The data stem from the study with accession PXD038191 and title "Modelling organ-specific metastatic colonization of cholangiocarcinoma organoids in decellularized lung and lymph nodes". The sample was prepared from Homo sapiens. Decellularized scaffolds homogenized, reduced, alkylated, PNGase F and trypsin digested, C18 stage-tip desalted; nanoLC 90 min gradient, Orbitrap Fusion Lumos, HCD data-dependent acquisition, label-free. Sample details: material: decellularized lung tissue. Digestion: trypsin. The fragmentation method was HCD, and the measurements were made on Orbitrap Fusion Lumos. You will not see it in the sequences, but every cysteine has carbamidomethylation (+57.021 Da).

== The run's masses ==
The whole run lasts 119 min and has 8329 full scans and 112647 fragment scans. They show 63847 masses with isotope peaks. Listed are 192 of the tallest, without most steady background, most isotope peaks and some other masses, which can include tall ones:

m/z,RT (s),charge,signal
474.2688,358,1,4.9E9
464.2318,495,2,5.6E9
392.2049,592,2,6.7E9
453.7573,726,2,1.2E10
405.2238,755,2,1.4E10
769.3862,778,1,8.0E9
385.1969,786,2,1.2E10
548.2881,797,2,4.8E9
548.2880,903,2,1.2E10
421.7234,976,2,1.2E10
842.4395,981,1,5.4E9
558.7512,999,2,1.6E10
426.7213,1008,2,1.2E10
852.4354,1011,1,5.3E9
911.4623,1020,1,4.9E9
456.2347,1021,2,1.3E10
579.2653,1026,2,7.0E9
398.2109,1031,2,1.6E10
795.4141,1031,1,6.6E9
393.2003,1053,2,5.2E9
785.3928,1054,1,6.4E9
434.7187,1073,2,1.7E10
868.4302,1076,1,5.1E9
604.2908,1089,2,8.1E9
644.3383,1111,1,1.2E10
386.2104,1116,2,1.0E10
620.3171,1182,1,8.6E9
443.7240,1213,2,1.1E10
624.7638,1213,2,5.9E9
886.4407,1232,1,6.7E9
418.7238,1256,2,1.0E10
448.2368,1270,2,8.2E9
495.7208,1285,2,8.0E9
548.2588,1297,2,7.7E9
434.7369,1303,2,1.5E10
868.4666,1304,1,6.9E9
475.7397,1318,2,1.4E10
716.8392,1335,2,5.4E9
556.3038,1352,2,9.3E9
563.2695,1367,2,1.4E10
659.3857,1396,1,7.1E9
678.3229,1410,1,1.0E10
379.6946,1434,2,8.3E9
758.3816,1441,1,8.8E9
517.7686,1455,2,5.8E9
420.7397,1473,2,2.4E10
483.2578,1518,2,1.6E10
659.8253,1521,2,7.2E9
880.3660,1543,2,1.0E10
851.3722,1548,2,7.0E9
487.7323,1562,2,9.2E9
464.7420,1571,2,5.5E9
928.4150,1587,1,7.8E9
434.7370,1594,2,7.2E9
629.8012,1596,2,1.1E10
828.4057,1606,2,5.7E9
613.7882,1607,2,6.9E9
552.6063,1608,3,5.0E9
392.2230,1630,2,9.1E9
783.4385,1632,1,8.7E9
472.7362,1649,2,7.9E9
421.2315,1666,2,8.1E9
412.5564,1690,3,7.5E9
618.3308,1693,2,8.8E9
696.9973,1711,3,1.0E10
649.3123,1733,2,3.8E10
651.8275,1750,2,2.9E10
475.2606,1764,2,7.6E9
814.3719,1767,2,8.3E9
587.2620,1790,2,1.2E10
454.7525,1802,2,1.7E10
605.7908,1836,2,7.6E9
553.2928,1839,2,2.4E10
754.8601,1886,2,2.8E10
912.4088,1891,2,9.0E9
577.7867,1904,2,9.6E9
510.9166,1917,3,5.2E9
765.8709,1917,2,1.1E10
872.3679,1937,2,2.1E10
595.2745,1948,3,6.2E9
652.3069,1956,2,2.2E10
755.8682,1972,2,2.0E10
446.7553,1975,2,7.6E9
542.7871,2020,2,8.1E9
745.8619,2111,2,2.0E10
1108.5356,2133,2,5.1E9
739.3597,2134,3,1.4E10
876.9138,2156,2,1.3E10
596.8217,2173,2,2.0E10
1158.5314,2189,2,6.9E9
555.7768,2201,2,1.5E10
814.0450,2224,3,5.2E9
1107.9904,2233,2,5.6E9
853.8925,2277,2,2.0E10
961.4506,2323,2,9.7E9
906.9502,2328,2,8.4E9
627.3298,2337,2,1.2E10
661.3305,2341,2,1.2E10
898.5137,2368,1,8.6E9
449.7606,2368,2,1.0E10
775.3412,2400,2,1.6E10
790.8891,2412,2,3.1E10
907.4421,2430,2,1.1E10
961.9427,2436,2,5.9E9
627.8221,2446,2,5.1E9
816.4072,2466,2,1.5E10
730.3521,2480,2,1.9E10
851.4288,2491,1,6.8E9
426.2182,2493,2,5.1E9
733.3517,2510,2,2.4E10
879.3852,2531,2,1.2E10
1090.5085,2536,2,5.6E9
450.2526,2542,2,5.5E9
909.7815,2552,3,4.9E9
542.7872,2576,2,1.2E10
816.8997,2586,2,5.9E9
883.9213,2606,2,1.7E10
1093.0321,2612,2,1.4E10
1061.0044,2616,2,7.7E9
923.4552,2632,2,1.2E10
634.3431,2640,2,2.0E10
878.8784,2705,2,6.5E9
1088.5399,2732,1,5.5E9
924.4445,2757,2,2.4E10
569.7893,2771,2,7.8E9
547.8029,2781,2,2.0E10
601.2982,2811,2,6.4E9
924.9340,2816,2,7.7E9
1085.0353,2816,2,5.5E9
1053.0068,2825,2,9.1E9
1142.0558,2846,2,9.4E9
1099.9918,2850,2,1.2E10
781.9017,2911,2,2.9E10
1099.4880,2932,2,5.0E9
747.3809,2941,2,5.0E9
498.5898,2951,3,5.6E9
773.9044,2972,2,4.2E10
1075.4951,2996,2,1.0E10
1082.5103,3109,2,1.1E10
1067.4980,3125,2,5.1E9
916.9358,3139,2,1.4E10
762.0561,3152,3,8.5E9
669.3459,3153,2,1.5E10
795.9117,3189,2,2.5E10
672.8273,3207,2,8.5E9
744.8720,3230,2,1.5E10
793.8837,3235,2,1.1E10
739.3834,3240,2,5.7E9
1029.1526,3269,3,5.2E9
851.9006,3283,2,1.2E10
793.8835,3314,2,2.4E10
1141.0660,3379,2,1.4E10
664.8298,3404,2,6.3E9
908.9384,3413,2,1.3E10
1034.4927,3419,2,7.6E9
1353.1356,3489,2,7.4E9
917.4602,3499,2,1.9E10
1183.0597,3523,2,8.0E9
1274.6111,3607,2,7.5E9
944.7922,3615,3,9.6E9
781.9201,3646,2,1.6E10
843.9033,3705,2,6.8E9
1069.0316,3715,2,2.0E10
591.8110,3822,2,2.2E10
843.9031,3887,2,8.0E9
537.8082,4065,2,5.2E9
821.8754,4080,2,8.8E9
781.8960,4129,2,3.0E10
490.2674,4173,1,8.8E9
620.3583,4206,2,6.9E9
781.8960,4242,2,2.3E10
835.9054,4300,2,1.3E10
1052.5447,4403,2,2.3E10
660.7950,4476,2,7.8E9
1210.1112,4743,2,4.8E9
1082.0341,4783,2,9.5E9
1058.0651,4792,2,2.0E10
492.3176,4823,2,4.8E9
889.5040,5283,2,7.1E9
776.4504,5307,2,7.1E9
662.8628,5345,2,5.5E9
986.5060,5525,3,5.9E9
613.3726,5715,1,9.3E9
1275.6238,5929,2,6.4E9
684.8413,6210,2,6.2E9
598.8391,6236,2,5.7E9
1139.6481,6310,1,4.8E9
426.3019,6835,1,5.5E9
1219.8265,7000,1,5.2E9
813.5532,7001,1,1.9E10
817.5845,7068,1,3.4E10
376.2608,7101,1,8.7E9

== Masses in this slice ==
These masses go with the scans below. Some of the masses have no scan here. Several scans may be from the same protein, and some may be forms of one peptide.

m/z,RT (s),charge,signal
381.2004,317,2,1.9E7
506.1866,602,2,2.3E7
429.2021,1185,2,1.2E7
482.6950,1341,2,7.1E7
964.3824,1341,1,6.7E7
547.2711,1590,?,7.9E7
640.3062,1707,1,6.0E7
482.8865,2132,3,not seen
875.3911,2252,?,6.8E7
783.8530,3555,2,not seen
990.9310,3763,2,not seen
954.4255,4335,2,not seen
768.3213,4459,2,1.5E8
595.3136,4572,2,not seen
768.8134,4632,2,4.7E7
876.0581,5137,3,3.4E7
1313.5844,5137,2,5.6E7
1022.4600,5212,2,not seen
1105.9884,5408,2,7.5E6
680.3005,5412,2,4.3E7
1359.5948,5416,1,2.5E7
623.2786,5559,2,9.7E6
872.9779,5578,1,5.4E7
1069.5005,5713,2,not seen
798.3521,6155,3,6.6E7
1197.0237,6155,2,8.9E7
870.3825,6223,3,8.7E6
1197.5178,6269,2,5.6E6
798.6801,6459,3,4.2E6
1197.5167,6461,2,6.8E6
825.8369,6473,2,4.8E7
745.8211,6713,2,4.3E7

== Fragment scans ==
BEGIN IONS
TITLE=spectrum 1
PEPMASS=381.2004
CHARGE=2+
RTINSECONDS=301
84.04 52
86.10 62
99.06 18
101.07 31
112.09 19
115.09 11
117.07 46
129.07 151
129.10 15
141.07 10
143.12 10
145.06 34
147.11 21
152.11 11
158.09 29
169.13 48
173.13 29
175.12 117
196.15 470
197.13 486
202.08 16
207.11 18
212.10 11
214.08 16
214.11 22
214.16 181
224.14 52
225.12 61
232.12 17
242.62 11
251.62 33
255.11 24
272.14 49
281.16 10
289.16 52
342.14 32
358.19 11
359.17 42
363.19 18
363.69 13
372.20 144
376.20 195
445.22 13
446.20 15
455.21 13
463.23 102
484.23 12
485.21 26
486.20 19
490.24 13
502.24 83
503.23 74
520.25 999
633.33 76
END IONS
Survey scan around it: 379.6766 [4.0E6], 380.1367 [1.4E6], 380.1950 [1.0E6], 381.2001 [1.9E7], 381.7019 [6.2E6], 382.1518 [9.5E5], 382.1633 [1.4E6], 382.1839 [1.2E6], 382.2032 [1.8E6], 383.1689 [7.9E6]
Matched peaks: 84.04 is immonium Q-NH3, 86.10 is immonium L/I, 101.07 is a_1, 112.09 is immonium R-NH3, 117.07 is int GS-CO, 145.06 is int GS, 158.09 is y_1-NH3, 175.12 is y_1, 202.08 is int SN, 214.16 is a_2, 224.14 is b_2-H2O, 225.12 is b_2-NH3, 232.12 is y_4²⁺, 251.62 is y_5-H2O²⁺, 272.14 is y_2-NH3, 281.16 is b_3-H2O, 289.16 is y_2, 358.19 is y_3-H2O, 359.17 is y_3-NH3, 372.20 is parent-H2O²⁺, 376.20 is y_3, 446.20 is y_4-NH3, 463.23 is y_4, 502.24 is y_5-H2O, 503.23 is y_5-NH3, 520.25 is y_5, 633.33 is y_6
Top hit: QIGSSNR
Confidence in the match: 99%

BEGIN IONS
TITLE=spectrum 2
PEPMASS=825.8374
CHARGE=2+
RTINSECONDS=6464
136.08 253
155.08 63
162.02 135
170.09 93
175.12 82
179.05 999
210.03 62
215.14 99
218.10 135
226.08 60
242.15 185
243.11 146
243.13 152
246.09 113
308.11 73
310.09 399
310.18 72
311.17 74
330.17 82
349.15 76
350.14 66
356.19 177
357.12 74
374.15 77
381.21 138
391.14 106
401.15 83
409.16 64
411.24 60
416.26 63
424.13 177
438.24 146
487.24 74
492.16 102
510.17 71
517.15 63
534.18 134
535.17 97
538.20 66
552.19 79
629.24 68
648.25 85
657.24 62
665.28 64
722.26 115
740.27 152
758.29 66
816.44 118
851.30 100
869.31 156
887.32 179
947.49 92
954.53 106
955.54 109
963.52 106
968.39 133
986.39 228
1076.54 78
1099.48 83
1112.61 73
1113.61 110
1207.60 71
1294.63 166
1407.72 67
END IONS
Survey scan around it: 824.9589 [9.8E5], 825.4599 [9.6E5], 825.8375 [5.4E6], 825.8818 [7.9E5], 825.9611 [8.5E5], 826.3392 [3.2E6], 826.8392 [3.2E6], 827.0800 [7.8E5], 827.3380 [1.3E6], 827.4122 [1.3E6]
Matched peaks: 136.08 is immonium Y, 179.05 is y_1, 218.10 is int NM-CO, 242.15 is int LQ, 243.11 is int QN, 246.09 is int NM, 308.11 is int CF, 310.09 is y_2, 330.17 is int TEV, 350.14 is b_3, 356.19 is int LQN, 374.15 is int QNM, 391.14 is int CFT-H2O, 409.16 is int CFT, 424.13 is y_3, 487.24 is int LQNM, 492.16 is b_4-H2O, 510.17 is b_4, 534.18 is y_4-H2O, 535.17 is y_4-NH3, 538.20 is int CFTE, 552.19 is y_4, 629.24 is a_5, 648.25 is y_5-NH3, 657.24 is b_5, 665.28 is y_5, 740.27 is b_6-H2O, 758.29 is b_6, 869.31 is b_7-H2O, 887.32 is b_7, 968.39 is b_8-H2O, 986.39 is b_8, 1099.48 is b_9
Top hit: EGYCFTEVLQNMC
Confidence in the match: 99%

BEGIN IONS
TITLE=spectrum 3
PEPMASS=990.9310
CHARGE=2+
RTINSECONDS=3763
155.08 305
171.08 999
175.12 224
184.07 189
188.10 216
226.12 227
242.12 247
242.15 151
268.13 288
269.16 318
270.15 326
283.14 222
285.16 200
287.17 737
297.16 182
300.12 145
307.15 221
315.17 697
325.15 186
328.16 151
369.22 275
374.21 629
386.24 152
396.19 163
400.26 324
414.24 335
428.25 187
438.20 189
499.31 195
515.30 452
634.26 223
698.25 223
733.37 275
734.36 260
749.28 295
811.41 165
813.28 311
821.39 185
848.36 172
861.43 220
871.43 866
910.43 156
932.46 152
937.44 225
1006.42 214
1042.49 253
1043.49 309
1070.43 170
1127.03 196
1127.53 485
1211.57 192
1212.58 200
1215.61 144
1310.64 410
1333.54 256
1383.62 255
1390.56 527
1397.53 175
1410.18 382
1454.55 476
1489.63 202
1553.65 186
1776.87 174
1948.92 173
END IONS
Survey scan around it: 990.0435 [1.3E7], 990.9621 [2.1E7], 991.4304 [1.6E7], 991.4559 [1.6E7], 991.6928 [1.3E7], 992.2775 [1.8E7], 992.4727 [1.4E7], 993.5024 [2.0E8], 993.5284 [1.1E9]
Matched peaks: 184.07 is b_3-H2O, 287.17 is a_4, 297.16 is b_4-H2O, 307.15 is y_2, 315.17 is b_4, 400.26 is a_5, 428.25 is b_5, 634.26 is y_5-CH4SO, 698.25 is y_5, 749.28 is y_6-CH4SO, 813.28 is y_6, 848.36 is y_7-CH4SO, 1006.42 is y_9-CH4SO, 1070.43 is y_9, 1333.54 is y_12-CH4SO, 1390.56 is y_13-CH4SO, 1397.53 is y_12, 1454.55 is y_13, 1489.63 is y_14-CH4SO
Top hit: GSGIIVGPDDSAVDM[+15.9949]DECK
Confidence in the match: 90%

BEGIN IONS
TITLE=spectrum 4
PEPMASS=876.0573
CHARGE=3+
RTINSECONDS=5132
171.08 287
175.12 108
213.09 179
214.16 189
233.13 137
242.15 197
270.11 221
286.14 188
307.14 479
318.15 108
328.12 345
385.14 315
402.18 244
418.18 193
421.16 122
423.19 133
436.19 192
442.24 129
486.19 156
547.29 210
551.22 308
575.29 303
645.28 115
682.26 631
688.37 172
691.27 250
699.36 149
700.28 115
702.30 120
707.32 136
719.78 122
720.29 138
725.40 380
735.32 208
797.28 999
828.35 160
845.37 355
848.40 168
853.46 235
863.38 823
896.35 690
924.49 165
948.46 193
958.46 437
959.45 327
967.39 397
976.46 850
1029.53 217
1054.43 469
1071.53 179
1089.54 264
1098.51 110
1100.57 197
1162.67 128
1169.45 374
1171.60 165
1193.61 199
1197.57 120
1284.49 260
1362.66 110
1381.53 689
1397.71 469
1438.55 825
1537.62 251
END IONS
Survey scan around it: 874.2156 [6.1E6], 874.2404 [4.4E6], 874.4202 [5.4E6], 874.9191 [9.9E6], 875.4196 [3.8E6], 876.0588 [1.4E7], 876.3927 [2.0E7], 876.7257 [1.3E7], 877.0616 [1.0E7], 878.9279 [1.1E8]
Matched peaks: 213.09 is int PD, 214.16 is a_2, 242.15 is b_2, 270.11 is int GPD, 286.14 is int AVD, 307.14 is y_2, 318.15 is int PYG, 328.12 is int PDD, 402.18 is b_3, 418.18 is y_3-H2O, 421.16 is int CPY, 436.19 is y_3, 486.19 is int PDDSA, 551.22 is y_4, 575.29 is int PYGSGI, 645.28 is b_5-NH3, 682.26 is y_5, 691.27 is y_12²⁺, 702.30 is b_6-NH3, 719.78 is y_13²⁺, 720.29 is y_13²⁺+i, 797.28 is y_6, 845.37 is b_8-H2O, 863.38 is b_8, 896.35 is y_7, 948.46 is a_9, 967.39 is y_8, 976.46 is b_9, 1054.43 is y_9, 1071.53 is b_10-H2O, 1089.54 is b_10, 1169.45 is y_10, 1284.49 is y_11, 1381.53 is y_12, 1438.55 is y_13, 1537.62 is y_14
Top hit: QICPYGSGIIVGPDDSAVDMDECK
Confidence in the match: 99%

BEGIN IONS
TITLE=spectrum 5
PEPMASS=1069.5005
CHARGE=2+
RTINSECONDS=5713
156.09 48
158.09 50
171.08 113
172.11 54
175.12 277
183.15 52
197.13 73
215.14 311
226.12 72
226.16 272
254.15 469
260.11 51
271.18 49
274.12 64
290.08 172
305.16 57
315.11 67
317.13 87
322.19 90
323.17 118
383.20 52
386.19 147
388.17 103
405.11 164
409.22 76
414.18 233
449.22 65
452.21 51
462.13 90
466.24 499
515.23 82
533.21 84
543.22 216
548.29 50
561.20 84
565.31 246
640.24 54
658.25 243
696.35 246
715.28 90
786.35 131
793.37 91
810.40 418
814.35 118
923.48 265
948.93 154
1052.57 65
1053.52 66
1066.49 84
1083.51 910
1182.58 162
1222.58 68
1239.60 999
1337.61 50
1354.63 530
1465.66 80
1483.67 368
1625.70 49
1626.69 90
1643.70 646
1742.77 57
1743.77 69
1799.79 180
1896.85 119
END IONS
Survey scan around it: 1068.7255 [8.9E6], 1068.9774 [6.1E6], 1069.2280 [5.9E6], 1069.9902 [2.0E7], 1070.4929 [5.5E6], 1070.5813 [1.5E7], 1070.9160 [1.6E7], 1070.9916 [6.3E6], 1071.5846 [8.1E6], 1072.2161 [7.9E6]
Matched peaks: 158.09 is y_1-NH3, 175.12 is y_1, 215.14 is a_2, 254.15 is int PGV, 260.11 is int VC, 274.12 is int CI, 290.08 is int CE, 305.16 is y_2-NH3, 317.13 is int GVC, 322.19 is y_2, 388.17 is int CIN, 409.22 is y_3, 414.18 is int PGVC, 449.22 is y_4-NH3, 466.24 is y_4, 543.22 is int PGVCE, 548.29 is y_5-NH3, 565.31 is y_5, 696.35 is y_6, 793.37 is y_7-NH3, 810.40 is y_7, 923.48 is y_8, 1066.49 is y_9-NH3, 1083.51 is y_9, 1182.58 is y_10, 1222.58 is y_11-NH3, 1239.60 is y_11, 1465.66 is y_13-NH3, 1625.70 is y_14-NH3, 1799.79 is b_17-NH3
Top hit: EIPGVCENGVCINMVGSFR
Confidence in the match: 99%

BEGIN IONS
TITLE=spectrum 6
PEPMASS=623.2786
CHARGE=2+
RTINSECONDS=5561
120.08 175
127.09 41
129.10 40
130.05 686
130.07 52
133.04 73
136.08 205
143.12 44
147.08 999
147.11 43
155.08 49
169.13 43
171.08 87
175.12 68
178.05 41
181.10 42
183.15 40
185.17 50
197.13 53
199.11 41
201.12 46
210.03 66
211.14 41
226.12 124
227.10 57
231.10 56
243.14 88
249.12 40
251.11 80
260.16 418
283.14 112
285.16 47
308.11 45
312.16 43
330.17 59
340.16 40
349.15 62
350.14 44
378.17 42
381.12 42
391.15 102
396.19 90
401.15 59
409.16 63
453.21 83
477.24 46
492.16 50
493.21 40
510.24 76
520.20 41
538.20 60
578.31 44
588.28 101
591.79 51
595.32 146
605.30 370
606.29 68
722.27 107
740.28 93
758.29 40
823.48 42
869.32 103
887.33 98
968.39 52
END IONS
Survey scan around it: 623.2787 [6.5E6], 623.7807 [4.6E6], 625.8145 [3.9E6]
Compared with scan 2, the neutral mass is about 405.12 Da lighter. The peaks in common include that scan's b_3, b_6 and b_7. Shifted by that mass: scan 2's y_4 to 147.08 (y_1 here), y_5 to 260.16 (y_2 here).
Matched peaks: 120.08 is immonium F, 130.05 is y_1-NH3, 133.04 is immonium C(cam), 136.08 is immonium Y, 147.08 is y_1, 231.10 is int TE, 243.14 is y_2-NH3, 249.12 is int FT, 260.16 is y_2, 308.11 is int CF, 312.16 is int TEV-H2O, 330.17 is int TEV, 350.14 is b_3, 378.17 is int FTE, 381.12 is int GYC, 391.15 is int CFT-H2O, 409.16 is int CFT, 477.24 is int FTEV, 492.16 is b_4-H2O, 740.28 is b_6-H2O, 758.29 is b_6, 869.32 is b_7-H2O, 887.33 is b_7, 968.39 is b_8-H2O
Top hit: EGYCFTEVLQ
Confidence in the match: 99%

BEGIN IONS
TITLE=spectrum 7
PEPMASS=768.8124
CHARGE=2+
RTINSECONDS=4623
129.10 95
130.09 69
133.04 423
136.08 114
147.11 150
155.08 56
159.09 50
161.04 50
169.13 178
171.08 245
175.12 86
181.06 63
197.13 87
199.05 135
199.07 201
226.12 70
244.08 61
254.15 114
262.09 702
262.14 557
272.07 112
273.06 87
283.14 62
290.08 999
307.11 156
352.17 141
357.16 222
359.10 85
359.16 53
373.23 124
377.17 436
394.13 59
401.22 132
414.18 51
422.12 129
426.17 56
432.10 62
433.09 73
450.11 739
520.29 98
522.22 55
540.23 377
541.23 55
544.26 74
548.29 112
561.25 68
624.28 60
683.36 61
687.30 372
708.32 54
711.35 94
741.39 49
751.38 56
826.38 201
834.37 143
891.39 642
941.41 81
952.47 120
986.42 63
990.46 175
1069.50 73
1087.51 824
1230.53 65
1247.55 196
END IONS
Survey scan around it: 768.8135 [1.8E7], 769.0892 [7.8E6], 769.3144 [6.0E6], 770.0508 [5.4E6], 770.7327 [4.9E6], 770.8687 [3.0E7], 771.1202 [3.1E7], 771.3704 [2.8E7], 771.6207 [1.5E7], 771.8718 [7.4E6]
Matched peaks: 129.10 is y_1-H2O, 130.09 is y_1-NH3, 133.04 is a_1, 136.08 is immonium Y, 147.11 is y_1, 169.13 is int PV-CO, 197.13 is int PV, 254.15 is int PVG, 262.09 is a_2, 262.14 is y_2, 272.07 is b_2-H2O, 290.08 is b_2, 352.17 is int GFF, 357.16 is int CPV, 359.16 is y_3-H2O, 377.17 is y_3, 394.13 is int YN[+0.9840]D, 401.22 is int PVGF, 414.18 is int CPVG, 422.12 is a_3, 426.17 is int FYN[+0.9840], 432.10 is b_3-H2O, 450.11 is b_3, 522.22 is y_4-H2O, 540.23 is y_4, 544.26 is y_9²⁺, 548.29 is int PVGFF, 624.28 is y_10²⁺, 687.30 is y_5, 711.35 is int PVGFFY, 834.37 is y_6, 891.39 is y_7, 990.46 is y_8, 1069.50 is y_9-H2O, 1087.51 is y_9, 1230.53 is y_10-NH3, 1247.55 is y_10
Top hit: CECPVGFFYN[+0.9840]DK
Confidence in the match: 99%

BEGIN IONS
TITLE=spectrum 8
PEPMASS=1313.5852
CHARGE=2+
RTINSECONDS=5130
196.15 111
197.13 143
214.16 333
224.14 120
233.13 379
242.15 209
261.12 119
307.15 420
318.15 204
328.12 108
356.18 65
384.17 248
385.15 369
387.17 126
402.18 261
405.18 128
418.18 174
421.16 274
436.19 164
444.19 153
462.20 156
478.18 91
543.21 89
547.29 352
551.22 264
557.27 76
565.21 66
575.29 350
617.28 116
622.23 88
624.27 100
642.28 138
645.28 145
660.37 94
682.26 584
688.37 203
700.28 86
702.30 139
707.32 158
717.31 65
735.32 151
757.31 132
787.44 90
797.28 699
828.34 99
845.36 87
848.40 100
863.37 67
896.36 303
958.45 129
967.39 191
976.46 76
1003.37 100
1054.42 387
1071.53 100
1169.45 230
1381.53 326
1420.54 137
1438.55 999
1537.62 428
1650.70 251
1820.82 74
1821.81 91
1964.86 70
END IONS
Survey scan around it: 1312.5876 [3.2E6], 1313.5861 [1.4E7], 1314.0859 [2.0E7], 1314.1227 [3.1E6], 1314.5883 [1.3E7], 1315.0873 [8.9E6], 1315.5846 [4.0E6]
Same neutral mass as scan 4, at another charge and at about the same time. Recurring here: scan 4's y_6, y_7, y_8, y_9, y_10, y_12, y_13 and y_14.
Matched peaks: 214.16 is a_2, 224.14 is b_2-H2O, 233.13 is int PY-CO, 242.15 is b_2, 261.12 is int PY, 307.15 is y_2, 318.15 is int PYG, 328.12 is int PDD, 384.17 is b_3-H2O, 385.15 is b_3-NH3, 402.18 is b_3, 405.18 is int PYGS, 418.18 is y_3-H2O, 421.16 is int CPY, 436.19 is y_3, 462.20 is int PYGSG, 478.18 is int CPYG, 551.22 is y_4, 575.29 is int PYGSGI, 645.28 is b_5-NH3, 682.26 is y_5, 702.30 is b_6-NH3, 797.28 is y_6, 845.36 is b_8-H2O, 863.37 is b_8, 896.36 is y_7, 958.45 is b_9-H2O, 967.39 is y_8, 976.46 is b_9, 1054.42 is y_9, 1071.53 is b_10-H2O, 1169.45 is y_10, 1381.53 is y_12, 1420.54 is y_13-H2O, 1438.55 is y_13, 1537.62 is y_14, 1650.70 is y_15, 1820.82 is y_17, 1821.81 is y_17+i, 1964.86 is y_19
Top hit: QICPYGSGIIVGPDDSAVDMDECK
Confidence in the match: 99%

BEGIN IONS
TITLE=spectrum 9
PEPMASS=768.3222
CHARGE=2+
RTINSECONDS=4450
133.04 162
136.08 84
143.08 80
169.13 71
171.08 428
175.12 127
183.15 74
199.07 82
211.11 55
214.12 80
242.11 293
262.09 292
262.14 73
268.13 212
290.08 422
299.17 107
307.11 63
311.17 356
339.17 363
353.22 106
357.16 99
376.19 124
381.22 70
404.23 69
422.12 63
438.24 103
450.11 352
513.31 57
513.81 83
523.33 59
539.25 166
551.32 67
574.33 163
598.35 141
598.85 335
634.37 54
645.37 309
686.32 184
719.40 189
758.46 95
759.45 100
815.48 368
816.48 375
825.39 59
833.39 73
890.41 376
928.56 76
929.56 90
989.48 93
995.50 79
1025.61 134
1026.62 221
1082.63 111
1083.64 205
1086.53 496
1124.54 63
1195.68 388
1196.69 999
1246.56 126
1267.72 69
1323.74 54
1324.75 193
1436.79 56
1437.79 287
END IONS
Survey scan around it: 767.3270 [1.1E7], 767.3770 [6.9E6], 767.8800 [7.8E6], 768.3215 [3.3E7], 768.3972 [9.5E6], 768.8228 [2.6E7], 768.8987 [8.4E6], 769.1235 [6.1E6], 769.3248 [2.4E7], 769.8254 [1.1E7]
Against scan 7, this peptide measures about 0.98 Da lighter. The peaks in common include scan 7's b_2, b_3 and y_2. Shifted by that mass: that scan's y_3 to 376.19, y_4 to 539.25, y_5 to 686.32, y_6 to 833.39, y_7 to 890.41.
Matched peaks: 133.04 is a_1, 136.08 is immonium Y, 262.09 is a_2, 262.14 is y_2, 290.08 is b_2, 357.16 is int CPV, 376.19 is y_3, 422.12 is a_3, 450.11 is b_3, 539.25 is y_4, 686.32 is y_5, 833.39 is y_6, 890.41 is y_7, 989.48 is y_8, 1086.53 is y_9, 1246.56 is y_10
Top hit: CECPVGFFYNDK
Confidence in the match: 99%

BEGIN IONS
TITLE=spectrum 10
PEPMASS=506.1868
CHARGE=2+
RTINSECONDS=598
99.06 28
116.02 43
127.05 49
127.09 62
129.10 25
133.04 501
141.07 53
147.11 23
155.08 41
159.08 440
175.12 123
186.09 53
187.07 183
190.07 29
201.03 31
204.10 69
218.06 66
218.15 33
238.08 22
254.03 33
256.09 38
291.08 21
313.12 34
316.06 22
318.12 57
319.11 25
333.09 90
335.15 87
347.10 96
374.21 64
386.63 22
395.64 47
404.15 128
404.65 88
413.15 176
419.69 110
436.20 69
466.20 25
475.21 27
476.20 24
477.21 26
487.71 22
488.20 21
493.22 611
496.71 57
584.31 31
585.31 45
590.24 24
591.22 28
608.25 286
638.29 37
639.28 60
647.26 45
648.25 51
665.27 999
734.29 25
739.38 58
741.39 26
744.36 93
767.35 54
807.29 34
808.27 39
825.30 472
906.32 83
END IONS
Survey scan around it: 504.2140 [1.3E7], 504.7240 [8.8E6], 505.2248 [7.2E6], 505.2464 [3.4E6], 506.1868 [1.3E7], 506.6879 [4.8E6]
Matched peaks: 133.04 is immonium C(cam), 159.08 is a_2, 175.12 is y_1, 187.07 is b_2, 190.07 is int CG-CO, 218.06 is int CG, 318.12 is y_2-NH3, 319.11 is a_3, 333.09 is int CGN[+0.9840], 335.15 is y_2, 347.10 is b_3, 404.15 is y_7-H2O²⁺, 404.65 is y_7-NH3²⁺, 413.15 is y_7²⁺, 436.20 is y_3, 475.21 is y_4-H2O, 476.20 is y_4-NH3, 493.22 is y_4, 590.24 is y_5-H2O, 591.22 is y_5-NH3, 608.25 is y_5, 647.26 is y_6-H2O, 648.25 is y_6-NH3, 665.27 is y_6, 807.29 is y_7-H2O, 808.27 is y_7-NH3, 825.30 is y_7
Top hit: DACGN[+0.9840]GTCR
Confidence in the match: 99%

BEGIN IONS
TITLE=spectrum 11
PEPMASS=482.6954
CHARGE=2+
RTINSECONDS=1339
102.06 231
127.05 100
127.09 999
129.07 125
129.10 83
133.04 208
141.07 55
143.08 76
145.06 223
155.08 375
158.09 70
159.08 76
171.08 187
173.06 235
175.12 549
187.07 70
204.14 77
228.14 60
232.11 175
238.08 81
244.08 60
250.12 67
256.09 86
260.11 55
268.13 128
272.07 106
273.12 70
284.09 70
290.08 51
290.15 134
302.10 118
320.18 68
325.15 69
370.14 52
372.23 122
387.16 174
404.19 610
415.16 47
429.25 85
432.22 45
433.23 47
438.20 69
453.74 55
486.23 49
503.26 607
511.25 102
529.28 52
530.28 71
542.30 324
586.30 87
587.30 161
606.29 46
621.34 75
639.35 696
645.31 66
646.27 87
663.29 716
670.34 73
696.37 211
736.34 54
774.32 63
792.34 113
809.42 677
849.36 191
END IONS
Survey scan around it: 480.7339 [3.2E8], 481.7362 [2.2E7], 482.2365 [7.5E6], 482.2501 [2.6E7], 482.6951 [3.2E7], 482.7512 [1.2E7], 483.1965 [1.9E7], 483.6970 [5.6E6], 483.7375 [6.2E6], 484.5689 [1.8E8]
Matched peaks: 102.06 is immonium E, 133.04 is immonium C(cam), 145.06 is a_2, 158.09 is y_1-NH3, 173.06 is b_2, 175.12 is y_1, 273.12 is y_2-NH3, 284.09 is b_3-H2O, 290.15 is y_2, 302.10 is b_3, 387.16 is y_3-NH3, 404.19 is y_3, 486.23 is y_4-NH3, 503.26 is y_4, 646.27 is y_5-NH3, 663.29 is y_5, 774.32 is y_6-H2O, 792.34 is y_6, 849.36 is y_7
Top hit: N[+0.9840]GECVNDR
Confidence in the match: 99%

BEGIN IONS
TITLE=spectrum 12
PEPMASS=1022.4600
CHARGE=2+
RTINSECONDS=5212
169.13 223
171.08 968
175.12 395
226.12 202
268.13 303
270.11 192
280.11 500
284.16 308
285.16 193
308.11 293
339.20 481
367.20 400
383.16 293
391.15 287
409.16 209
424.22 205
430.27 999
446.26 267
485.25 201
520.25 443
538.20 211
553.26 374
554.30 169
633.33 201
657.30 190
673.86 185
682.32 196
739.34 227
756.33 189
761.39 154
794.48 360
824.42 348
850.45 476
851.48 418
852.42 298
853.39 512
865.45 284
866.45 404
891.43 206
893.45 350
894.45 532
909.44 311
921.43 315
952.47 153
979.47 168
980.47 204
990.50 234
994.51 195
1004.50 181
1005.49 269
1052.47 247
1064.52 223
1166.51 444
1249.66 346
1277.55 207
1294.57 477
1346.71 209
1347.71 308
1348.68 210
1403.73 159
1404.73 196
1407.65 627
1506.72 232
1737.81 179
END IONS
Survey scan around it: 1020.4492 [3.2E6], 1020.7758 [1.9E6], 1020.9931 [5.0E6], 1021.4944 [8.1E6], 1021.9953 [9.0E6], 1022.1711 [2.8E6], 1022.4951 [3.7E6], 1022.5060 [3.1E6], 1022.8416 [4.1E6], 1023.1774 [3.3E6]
Relative to scan 1, the neutral mass is about 1282.52 Da heavier. Recurring here: that scan's y_1, y_5 and y_6.
Matched peaks: 175.12 is y_1, 280.11 is a_2, 308.11 is b_2, 391.15 is b_3-H2O, 409.16 is b_3, 520.25 is y_5, 538.20 is b_4, 633.33 is y_6, 761.39 is y_7, 921.43 is y_8, 1052.47 is y_9, 1166.51 is y_10, 1277.55 is y_11-NH3, 1294.57 is y_11, 1407.65 is y_12, 1506.72 is y_13
Top hit: CFTEVLQNMCQIGSSNR
Confidence in the match: 99%

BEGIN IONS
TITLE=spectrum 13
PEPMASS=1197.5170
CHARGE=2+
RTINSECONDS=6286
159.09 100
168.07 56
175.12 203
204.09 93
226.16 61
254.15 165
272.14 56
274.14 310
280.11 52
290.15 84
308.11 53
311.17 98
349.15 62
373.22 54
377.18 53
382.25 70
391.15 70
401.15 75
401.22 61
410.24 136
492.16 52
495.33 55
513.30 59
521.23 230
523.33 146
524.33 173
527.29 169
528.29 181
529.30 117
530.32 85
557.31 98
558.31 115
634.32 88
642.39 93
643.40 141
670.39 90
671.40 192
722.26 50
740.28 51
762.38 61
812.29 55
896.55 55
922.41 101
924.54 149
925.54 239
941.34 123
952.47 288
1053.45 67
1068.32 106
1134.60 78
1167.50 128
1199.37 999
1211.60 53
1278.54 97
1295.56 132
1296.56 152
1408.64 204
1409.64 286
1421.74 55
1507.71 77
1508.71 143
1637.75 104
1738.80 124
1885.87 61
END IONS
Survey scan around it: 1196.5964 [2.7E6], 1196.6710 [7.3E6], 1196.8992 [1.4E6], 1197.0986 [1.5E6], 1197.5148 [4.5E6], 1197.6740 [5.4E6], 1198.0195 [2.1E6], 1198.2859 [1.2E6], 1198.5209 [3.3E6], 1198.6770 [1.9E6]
Compared with scan 2, this peptide measures about 743.36 Da heavier. Shifted by that mass: scan 2's y_1 to 922.41 (y_8 here), y_2 to 1053.45 (y_9 here), y_3 to 1167.50 (y_10 here), y_4 to 1295.56 (y_11 here), y_5 to 1408.64 (y_12 here).
Matched peaks: 175.12 is y_1, 272.14 is y_2-H2O, 290.15 is y_2, 377.18 is y_3, 492.16 is b_4-H2O, 521.23 is y_5, 634.32 is y_6, 740.28 is b_6-H2O, 762.38 is y_7, 922.41 is y_8, 1053.45 is y_9, 1167.50 is y_10, 1278.54 is y_11-NH3, 1295.56 is y_11, 1296.56 is y_11+i, 1408.64 is y_12, 1409.64 is y_12+i, 1507.71 is y_13
Top hit: EGYCFTEVLQNMCQIGSSN[+0.9840]R
Confidence in the match: 99%

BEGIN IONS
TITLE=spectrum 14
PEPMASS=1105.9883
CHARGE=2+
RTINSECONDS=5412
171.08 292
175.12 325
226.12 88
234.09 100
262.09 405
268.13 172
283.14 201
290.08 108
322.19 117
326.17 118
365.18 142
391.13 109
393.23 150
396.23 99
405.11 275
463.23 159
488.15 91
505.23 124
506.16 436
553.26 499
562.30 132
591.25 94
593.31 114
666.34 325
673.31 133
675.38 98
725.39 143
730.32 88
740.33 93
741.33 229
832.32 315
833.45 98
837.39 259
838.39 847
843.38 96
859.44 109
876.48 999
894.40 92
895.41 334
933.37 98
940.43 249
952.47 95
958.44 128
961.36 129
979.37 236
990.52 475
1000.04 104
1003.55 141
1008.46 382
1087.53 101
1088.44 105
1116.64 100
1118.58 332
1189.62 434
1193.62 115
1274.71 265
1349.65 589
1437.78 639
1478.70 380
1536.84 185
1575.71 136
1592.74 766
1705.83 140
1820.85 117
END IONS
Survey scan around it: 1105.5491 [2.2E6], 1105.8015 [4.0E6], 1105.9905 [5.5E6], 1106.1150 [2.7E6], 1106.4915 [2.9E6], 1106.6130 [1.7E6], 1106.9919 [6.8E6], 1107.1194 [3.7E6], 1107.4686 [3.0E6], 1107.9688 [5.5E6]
Matched peaks: 175.12 is y_1, 234.09 is a_2, 262.09 is b_2, 290.08 is int CE, 322.19 is y_2, 391.13 is b_3, 393.23 is y_3, 405.11 is int CED, 488.15 is b_4-H2O, 506.16 is b_4, 553.26 is y_4, 666.34 is y_5, 859.44 is y_7-NH3, 876.48 is y_7, 990.52 is y_8, 1118.58 is y_9, 1189.62 is y_10, 1349.65 is y_11, 1478.70 is y_12, 1575.71 is y_13-NH3, 1592.74 is y_13, 1705.83 is y_14, 1820.85 is y_15
Top hit: TCEDINECAQNPLLCAFR
Confidence in the match: 99%

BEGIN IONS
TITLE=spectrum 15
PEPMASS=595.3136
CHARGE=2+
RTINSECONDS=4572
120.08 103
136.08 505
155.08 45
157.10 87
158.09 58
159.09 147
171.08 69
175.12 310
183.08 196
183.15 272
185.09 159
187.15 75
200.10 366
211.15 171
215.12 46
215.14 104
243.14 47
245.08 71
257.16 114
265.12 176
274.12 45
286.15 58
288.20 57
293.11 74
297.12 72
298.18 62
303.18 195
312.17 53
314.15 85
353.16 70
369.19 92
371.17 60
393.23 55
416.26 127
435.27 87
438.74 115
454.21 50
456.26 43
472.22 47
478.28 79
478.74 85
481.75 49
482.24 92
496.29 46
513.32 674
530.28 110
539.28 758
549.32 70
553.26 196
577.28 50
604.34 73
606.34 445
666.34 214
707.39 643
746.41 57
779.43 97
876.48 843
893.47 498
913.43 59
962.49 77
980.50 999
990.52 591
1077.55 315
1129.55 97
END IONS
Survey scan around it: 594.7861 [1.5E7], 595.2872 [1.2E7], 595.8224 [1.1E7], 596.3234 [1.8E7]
Compared with scan 14, this peptide measures about 1021.35 Da lighter. Recurring here: scan 14's y_1, y_3, y_4, y_5, y_7 and y_8.
Matched peaks: 120.08 is immonium F, 158.09 is y_1-NH3, 175.12 is y_1, 183.08 is b_2-NH3, 200.10 is b_2, 286.15 is a_3, 297.12 is b_3-NH3, 314.15 is b_3, 393.23 is y_3, 438.74 is y_7²⁺, 553.26 is y_4, 666.34 is y_5, 779.43 is y_6, 876.48 is y_7, 990.52 is y_8
Top hit: AQNPLLCAFR
Confidence in the match: 99%

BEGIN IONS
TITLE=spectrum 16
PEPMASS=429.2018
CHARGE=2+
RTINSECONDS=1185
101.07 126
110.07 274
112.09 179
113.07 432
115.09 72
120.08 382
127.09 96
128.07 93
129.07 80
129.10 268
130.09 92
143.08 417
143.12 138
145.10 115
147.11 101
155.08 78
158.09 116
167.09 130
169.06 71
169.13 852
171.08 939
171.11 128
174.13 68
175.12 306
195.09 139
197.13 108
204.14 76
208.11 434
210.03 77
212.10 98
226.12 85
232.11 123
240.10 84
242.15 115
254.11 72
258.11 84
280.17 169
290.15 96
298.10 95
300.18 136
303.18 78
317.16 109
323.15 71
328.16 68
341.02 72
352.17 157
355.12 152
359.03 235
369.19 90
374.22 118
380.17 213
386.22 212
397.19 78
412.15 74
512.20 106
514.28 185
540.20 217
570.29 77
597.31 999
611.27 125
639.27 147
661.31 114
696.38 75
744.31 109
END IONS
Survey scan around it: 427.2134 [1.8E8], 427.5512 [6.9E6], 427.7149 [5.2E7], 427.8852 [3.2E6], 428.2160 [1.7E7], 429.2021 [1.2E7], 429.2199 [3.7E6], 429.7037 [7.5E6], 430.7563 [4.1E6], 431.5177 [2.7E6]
Matched peaks: 101.07 is immonium Q, 110.07 is immonium H, 143.12 is a_2, 171.11 is b_2, 744.31 is y_7
Top hit: IGQGHCVS
Confidence in the match: 30%

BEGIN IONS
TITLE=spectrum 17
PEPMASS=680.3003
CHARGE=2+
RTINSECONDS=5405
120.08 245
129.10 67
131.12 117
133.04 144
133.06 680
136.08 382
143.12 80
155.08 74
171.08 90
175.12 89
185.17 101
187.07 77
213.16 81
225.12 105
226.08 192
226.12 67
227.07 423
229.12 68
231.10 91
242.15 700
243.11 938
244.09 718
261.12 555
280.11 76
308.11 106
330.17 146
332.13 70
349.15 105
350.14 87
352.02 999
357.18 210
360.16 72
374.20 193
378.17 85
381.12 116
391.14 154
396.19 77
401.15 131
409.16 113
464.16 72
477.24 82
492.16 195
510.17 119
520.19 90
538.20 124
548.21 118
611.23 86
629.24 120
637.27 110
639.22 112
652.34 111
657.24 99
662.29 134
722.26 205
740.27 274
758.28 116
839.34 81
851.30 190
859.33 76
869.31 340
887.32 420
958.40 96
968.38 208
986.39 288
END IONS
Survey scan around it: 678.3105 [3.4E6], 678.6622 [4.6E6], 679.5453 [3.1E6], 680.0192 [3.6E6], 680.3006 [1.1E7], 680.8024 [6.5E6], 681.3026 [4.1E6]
Compared with scan 6, this peptide measures about 114.04 Da heavier. The peaks in common include scan 6's b_3, b_6 and b_7. Shifted by that mass: scan 6's y_1 to 261.12 (y_2 here), y_2 to 374.20 (y_3 here).
Matched peaks: 120.08 is immonium F, 133.04 is immonium C(cam), 133.06 is y_1, 136.08 is immonium Y, 185.17 is int VL-CO, 187.07 is b_2, 213.16 is int VL, 229.12 is int EV, 231.10 is int TE, 242.15 is int LQ, 243.11 is y_2-H2O, 244.09 is y_2-NH3, 261.12 is y_2, 280.11 is int CF-CO, 308.11 is int CF, 330.17 is int TEV, 332.13 is b_3-H2O, 350.14 is b_3, 357.18 is y_3-NH3, 360.16 is int FTE-H2O, 374.20 is y_3, 378.17 is int FTE, 381.12 is int GYC, 391.14 is int CFT-H2O, 409.16 is int CFT, 477.24 is int FTEV, 492.16 is b_4-H2O, 510.17 is b_4, 538.20 is int CFTE, 629.24 is a_5, 639.22 is b_5-H2O, 657.24 is b_5, 740.27 is b_6-H2O, 758.28 is b_6, 859.33 is a_7, 869.31 is b_7-H2O, 887.32 is b_7, 958.40 is a_8, 968.38 is b_8-H2O, 986.39 is b_8
Top hit: EGYCFTEVLQN
Confidence in the match: 99%

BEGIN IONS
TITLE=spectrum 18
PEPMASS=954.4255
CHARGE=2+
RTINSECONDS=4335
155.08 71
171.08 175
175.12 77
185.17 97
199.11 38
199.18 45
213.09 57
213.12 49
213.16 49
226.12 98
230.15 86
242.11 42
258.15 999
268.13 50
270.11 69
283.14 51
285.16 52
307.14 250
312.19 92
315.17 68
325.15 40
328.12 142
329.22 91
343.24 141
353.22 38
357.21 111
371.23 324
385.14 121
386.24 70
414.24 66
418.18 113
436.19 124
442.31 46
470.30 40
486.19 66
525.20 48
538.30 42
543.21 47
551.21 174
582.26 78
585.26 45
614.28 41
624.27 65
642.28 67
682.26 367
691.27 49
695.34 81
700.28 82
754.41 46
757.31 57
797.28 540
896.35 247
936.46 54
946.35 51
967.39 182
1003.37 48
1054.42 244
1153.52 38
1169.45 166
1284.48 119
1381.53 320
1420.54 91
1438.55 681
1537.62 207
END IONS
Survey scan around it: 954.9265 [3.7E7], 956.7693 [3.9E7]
Compared with scan 4, this peptide measures about 718.31 Da lighter. Recurring here: that scan's y_8, y_9, y_10, y_11, y_12, y_12²⁺, y_13 and y_14. Shifted by that mass: scan 4's b_9 to 258.15 (b_3 here), b_10 to 371.23 (b_4 here).
Matched peaks: 155.08 is int GP, 185.17 is int IV-CO, 213.09 is int PD, 213.16 is int IV, 230.15 is a_3, 258.15 is b_3, 270.11 is int GPD, 307.14 is y_2, 328.12 is int PDD, 343.24 is a_4, 353.22 is b_4-H2O, 371.23 is b_4, 385.14 is int GPDD, 418.18 is y_3-H2O, 436.19 is y_3, 442.31 is a_5, 470.30 is b_5, 486.19 is int PDDSA, 551.21 is y_4, 585.26 is int PDDSAV, 682.26 is y_5, 691.27 is y_12²⁺, 797.28 is y_6, 896.35 is y_7, 967.39 is y_8, 1054.42 is y_9, 1169.45 is y_10, 1284.48 is y_11, 1381.53 is y_12, 1420.54 is y_13-H2O, 1438.55 is y_13, 1537.62 is y_14
Top hit: SGIIVGPDDSAVDMDECK
Confidence in the match: 99%

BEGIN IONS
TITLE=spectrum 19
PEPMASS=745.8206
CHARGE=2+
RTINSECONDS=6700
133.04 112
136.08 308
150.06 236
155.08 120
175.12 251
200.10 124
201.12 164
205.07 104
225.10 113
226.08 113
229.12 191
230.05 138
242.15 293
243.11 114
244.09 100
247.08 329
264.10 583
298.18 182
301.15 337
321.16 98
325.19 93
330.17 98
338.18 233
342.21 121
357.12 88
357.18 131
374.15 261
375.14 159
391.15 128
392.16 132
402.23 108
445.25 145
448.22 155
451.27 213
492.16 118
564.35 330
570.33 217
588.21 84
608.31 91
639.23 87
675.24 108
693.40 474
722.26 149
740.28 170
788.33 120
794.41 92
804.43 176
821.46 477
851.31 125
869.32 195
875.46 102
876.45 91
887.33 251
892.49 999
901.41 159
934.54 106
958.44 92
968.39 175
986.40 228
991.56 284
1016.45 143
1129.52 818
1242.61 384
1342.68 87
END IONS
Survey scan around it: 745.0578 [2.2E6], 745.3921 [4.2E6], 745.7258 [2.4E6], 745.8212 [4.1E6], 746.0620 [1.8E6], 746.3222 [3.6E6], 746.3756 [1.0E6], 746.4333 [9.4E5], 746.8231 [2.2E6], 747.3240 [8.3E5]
Compared with scan 17, the neutral mass is about 131.04 Da heavier. Shared peaks include scan 17's b_7 and b_8. Shifted by that mass: that scan's y_1 to 264.10 (y_2 here), y_2 to 392.16 (y_3 here).
Matched peaks: 133.04 is immonium C(cam), 136.08 is immonium Y, 150.06 is y_1, 247.08 is y_2-NH3, 264.10 is y_2, 330.17 is int TEV, 342.21 is int EVL, 374.15 is y_3-H2O, 375.14 is y_3-NH3, 392.16 is y_3, 492.16 is b_4-H2O, 639.23 is b_5-H2O, 740.28 is b_6-H2O, 869.32 is b_7-H2O, 887.33 is b_7, 968.39 is b_8-H2O, 986.40 is b_8
Top hit: EGYCFTEVLQNM
Confidence in the match: 90%

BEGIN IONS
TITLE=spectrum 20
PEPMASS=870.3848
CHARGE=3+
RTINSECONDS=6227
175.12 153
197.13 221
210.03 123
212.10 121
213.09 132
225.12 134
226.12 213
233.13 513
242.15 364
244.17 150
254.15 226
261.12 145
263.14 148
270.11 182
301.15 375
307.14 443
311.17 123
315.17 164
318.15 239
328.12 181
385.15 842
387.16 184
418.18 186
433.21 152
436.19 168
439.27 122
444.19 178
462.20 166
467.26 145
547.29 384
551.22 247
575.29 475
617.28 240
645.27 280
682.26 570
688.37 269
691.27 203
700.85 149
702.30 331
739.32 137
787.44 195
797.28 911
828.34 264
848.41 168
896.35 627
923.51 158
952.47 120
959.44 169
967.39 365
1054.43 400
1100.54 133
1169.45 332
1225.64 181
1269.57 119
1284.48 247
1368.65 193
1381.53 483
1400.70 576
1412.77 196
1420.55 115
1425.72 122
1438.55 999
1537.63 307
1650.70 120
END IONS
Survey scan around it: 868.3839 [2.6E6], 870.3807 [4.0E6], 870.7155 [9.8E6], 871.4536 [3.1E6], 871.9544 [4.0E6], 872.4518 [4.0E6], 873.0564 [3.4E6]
Against scan 4, this peptide measures about 17.02 Da lighter. Shared peaks include scan 4's y_8, y_9, y_10, y_11, y_12, y_12²⁺, y_13 and y_14. Moved by the same mass: that scan's b_9 to 959.44.
Matched peaks: 197.13 is a_2, 213.09 is int PD, 225.12 is b_2, 233.13 is int PY-CO, 254.15 is int VGP, 261.12 is int PY, 270.11 is int GPD, 307.14 is y_2, 315.17 is int GSGI, 318.15 is int PYG, 328.12 is int PDD, 385.15 is b_3, 418.18 is y_3-H2O, 436.19 is y_3, 462.20 is int PYGSG, 551.22 is y_4, 575.29 is int PYGSGI, 617.28 is a_5, 645.27 is b_5, 682.26 is y_5, 691.27 is y_12²⁺, 702.30 is b_6, 797.28 is y_6, 828.34 is b_8-H2O, 896.35 is y_7, 959.44 is b_9, 967.39 is y_8, 1054.43 is y_9, 1169.45 is y_10, 1284.48 is y_11, 1381.53 is y_12, 1420.55 is y_13-H2O, 1438.55 is y_13, 1537.63 is y_14, 1650.70 is y_15
Top hit: [-17.0265]-QICPYGSGIIVGPDDSAVDMDECK
Confidence in the match: 99%

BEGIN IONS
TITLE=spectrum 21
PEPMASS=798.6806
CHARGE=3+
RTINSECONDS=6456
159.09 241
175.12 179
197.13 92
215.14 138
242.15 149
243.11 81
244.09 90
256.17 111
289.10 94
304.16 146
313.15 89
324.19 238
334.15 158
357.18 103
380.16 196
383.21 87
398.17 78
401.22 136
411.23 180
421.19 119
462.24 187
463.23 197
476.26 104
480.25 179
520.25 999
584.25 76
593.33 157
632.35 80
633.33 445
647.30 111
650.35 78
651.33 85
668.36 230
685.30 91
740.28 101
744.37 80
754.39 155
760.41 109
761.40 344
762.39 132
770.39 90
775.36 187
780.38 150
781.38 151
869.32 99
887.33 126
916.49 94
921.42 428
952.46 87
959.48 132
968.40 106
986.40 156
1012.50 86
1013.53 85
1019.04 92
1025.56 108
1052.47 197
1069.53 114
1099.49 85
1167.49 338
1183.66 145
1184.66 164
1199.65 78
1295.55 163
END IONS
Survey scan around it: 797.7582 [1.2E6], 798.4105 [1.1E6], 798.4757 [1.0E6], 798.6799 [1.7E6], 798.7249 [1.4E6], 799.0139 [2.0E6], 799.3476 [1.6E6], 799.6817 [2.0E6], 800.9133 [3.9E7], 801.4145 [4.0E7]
The same neutral mass as scan 13, in a different charge state, but 3 min later. A modification may sit on another residue here, which would move the fragments between the two sites. Shared peaks include that scan's y_1, y_10 and y_11.
Matched peaks: 175.12 is y_1, 357.18 is int LQN[+0.9840], 463.23 is y_4, 520.25 is y_5, 584.25 is y_10²⁺, 633.33 is y_6, 740.28 is b_6-H2O, 744.37 is y_7-NH3, 761.40 is y_7, 869.32 is b_7-H2O, 887.33 is b_7, 921.42 is y_8, 968.40 is b_8-H2O, 986.40 is b_8, 1052.47 is y_9, 1099.49 is b_9, 1167.49 is y_10, 1295.55 is y_11
Top hit: EGYCFTEVLQN[+0.9840]MCQIGSSNR
Confidence in the match: 98%

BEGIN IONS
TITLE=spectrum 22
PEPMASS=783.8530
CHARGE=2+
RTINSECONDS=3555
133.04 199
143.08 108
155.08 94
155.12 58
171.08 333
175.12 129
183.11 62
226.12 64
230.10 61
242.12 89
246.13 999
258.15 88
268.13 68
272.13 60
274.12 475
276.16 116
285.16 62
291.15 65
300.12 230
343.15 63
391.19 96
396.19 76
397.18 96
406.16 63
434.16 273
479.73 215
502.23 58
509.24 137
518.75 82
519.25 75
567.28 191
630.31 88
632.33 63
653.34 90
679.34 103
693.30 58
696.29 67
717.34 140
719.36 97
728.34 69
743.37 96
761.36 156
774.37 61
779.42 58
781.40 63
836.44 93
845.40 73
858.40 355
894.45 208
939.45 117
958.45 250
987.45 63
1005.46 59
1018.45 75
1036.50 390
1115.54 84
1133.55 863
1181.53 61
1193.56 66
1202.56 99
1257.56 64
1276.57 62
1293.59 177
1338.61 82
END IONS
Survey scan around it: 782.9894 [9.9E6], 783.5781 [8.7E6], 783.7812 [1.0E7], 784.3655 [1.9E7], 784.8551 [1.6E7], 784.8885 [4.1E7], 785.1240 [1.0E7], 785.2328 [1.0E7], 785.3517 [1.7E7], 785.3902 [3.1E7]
Matched peaks: 133.04 is a_1, 155.08 is int PG, 246.13 is a_2, 258.15 is y_2-H2O, 274.12 is b_2, 276.16 is y_2, 391.19 is y_3, 406.16 is a_3, 434.16 is b_3, 518.75 is y_9²⁺, 519.25 is y_4, 567.28 is y_10²⁺, 632.33 is y_5, 719.36 is y_6, 939.45 is y_8, 1036.50 is y_9, 1115.54 is y_10-H2O, 1133.55 is y_10, 1276.57 is y_11-NH3, 1293.59 is y_11
Top hit: CICPPGYSLQN[+0.9840]EK
Confidence in the match: 98%

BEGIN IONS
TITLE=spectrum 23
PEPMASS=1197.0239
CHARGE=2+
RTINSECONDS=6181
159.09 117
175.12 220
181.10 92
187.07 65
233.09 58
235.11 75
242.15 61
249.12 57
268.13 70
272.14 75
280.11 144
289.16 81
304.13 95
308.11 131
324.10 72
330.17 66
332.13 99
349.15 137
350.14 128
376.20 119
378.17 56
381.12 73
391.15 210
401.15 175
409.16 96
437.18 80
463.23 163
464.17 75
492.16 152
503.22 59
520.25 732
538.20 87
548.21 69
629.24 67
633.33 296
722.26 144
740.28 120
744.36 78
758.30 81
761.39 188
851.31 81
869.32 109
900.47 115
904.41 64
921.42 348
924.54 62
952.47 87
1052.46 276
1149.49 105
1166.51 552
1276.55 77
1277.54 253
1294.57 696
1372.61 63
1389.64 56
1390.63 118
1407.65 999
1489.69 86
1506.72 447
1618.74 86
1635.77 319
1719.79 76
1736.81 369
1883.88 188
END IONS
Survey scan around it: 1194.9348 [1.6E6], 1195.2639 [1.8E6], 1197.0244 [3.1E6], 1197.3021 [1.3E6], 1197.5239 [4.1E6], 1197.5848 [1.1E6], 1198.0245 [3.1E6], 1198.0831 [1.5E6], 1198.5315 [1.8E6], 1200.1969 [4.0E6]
Relative to scan 13, this peptide measures about 0.99 Da lighter. Recurring here: scan 13's y_1. Shifted by that mass: that scan's y_2 to 289.16, y_3 to 376.20, y_5 to 520.25, y_6 to 633.33, y_7 to 761.39.
Matched peaks: 175.12 is y_1, 187.07 is b_2, 242.15 is int LQ, 249.12 is int FT, 272.14 is y_2-NH3, 280.11 is int CF-CO, 289.16 is y_2, 308.11 is int CF, 324.10 is int YC, 330.17 is int TEV, 332.13 is b_3-H2O, 350.14 is b_3, 376.20 is y_3, 378.17 is int FTE, 381.12 is int GYC, 391.15 is int CFT-H2O, 409.16 is int CFT, 463.23 is y_4, 492.16 is b_4-H2O, 503.22 is y_5-NH3, 520.25 is y_5, 538.20 is int CFTE, 633.33 is y_6, 740.28 is b_6-H2O, 744.36 is y_7-NH3, 761.39 is y_7, 869.32 is b_7-H2O, 921.42 is y_8, 1052.46 is y_9, 1149.49 is y_10-NH3, 1166.51 is y_10, 1276.55 is y_11-H2O, 1277.54 is y_11-NH3, 1294.57 is y_11, 1389.64 is y_12-H2O, 1390.63 is y_12-NH3, 1407.65 is y_12, 1489.69 is y_13-NH3, 1506.72 is y_13, 1618.74 is y_14-NH3, 1635.77 is y_14, 1719.79 is y_15-NH3, 1736.81 is y_15, 1883.88 is y_16
Top hit: EGYCFTEVLQNMCQIGSSNR
Confidence in the match: 99%

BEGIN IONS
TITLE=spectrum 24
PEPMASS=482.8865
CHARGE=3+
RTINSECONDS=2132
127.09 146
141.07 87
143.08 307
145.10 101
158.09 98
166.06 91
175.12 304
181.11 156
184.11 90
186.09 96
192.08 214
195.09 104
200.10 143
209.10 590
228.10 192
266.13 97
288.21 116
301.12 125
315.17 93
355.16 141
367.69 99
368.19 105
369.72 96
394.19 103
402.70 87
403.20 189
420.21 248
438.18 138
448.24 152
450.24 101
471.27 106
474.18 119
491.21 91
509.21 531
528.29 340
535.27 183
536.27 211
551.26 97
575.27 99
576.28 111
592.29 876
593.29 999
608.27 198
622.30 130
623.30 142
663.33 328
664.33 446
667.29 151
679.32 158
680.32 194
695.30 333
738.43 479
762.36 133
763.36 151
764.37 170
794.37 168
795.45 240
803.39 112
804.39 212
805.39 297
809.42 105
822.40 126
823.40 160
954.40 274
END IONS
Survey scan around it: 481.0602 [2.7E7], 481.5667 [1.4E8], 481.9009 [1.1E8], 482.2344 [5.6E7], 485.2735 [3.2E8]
Matched peaks: 158.09 is y_1-NH3, 175.12 is y_1, 420.21 is y_4, 608.27 is y_6, 667.29 is y_13²⁺, 695.30 is y_7, 794.37 is y_8, 954.40 is y_9
Top hit: IGQGHCVSGMGMGR
Confidence in the match: 90%

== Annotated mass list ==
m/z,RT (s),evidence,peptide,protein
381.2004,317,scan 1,QIGSSNR,FBN1
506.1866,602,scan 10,DACGN[+0.9840]GTCR,FBN1
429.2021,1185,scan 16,IGQGHCVS (only a guess),"FBN1, if the peptide is right"
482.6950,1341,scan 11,N[+0.9840]GECVNDR,FBN1
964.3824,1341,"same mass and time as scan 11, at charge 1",N[+0.9840]GECVNDR,FBN1
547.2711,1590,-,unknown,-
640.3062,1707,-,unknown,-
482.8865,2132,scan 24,IGQGHCVSGMGMGR,FBN1
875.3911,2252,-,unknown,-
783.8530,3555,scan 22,CICPPGYSLQN[+0.9840]EK,FBN1
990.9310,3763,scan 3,GSGIIVGPDDSAVDM[+15.9949]DECK,FBN1
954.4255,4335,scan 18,SGIIVGPDDSAVDMDECK,FBN1
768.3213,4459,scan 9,CECPVGFFYNDK,FBN1
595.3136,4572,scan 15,AQNPLLCAFR,FBN1 (or a close relative)
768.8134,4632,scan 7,CECPVGFFYN[+0.9840]DK,FBN1
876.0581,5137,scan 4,QICPYGSGIIVGPDDSAVDMDECK,FBN1
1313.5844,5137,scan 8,QICPYGSGIIVGPDDSAVDMDECK,FBN1
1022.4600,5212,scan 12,CFTEVLQNMCQIGSSNR,FBN1
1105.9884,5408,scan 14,TCEDINECAQNPLLCAFR,FBN1
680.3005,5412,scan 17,EGYCFTEVLQN,FBN1
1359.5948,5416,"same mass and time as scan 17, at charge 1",EGYCFTEVLQN,FBN1
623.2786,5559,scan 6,EGYCFTEVLQ,FBN1
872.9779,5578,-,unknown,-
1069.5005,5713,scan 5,EIPGVCENGVCINMVGSFR,FBN1
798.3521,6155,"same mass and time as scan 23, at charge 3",EGYCFTEVLQNMCQIGSSNR,FBN1
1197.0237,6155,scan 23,EGYCFTEVLQNMCQIGSSNR,FBN1
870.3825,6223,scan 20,[-17.0265]-QICPYGSGIIVGPDDSAVDMDECK,FBN1
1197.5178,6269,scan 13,EGYCFTEVLQNMCQIGSSN[+0.9840]R,FBN1
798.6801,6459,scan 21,EGYCFTEVLQN[+0.9840]MCQIGSSNR,FBN1
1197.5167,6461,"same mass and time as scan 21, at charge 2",EGYCFTEVLQN[+0.9840]MCQIGSSNR,FBN1
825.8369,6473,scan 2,EGYCFTEVLQNMC,FBN1
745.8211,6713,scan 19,EGYCFTEVLQNM,FBN1

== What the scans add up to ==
- Scans 1, 2, 3, 4, 5, 6, 7, 8, 9, 10, 11, 12, 13, 14, 15, 17, 18, 19, 20, 21, 22, 23 and 24: 18 peptides of Fibrillin-1 (FBN1, P35555). These scans cover residues 1772-1802, 1898-1906, 1998-2010, 2109-2132, 2203-2220, 2336-2355, 2415-2422 and 2681-2694 of its 2871 residues. 1 of the peptides could also come from a close relative. Scan 16 may belong here too.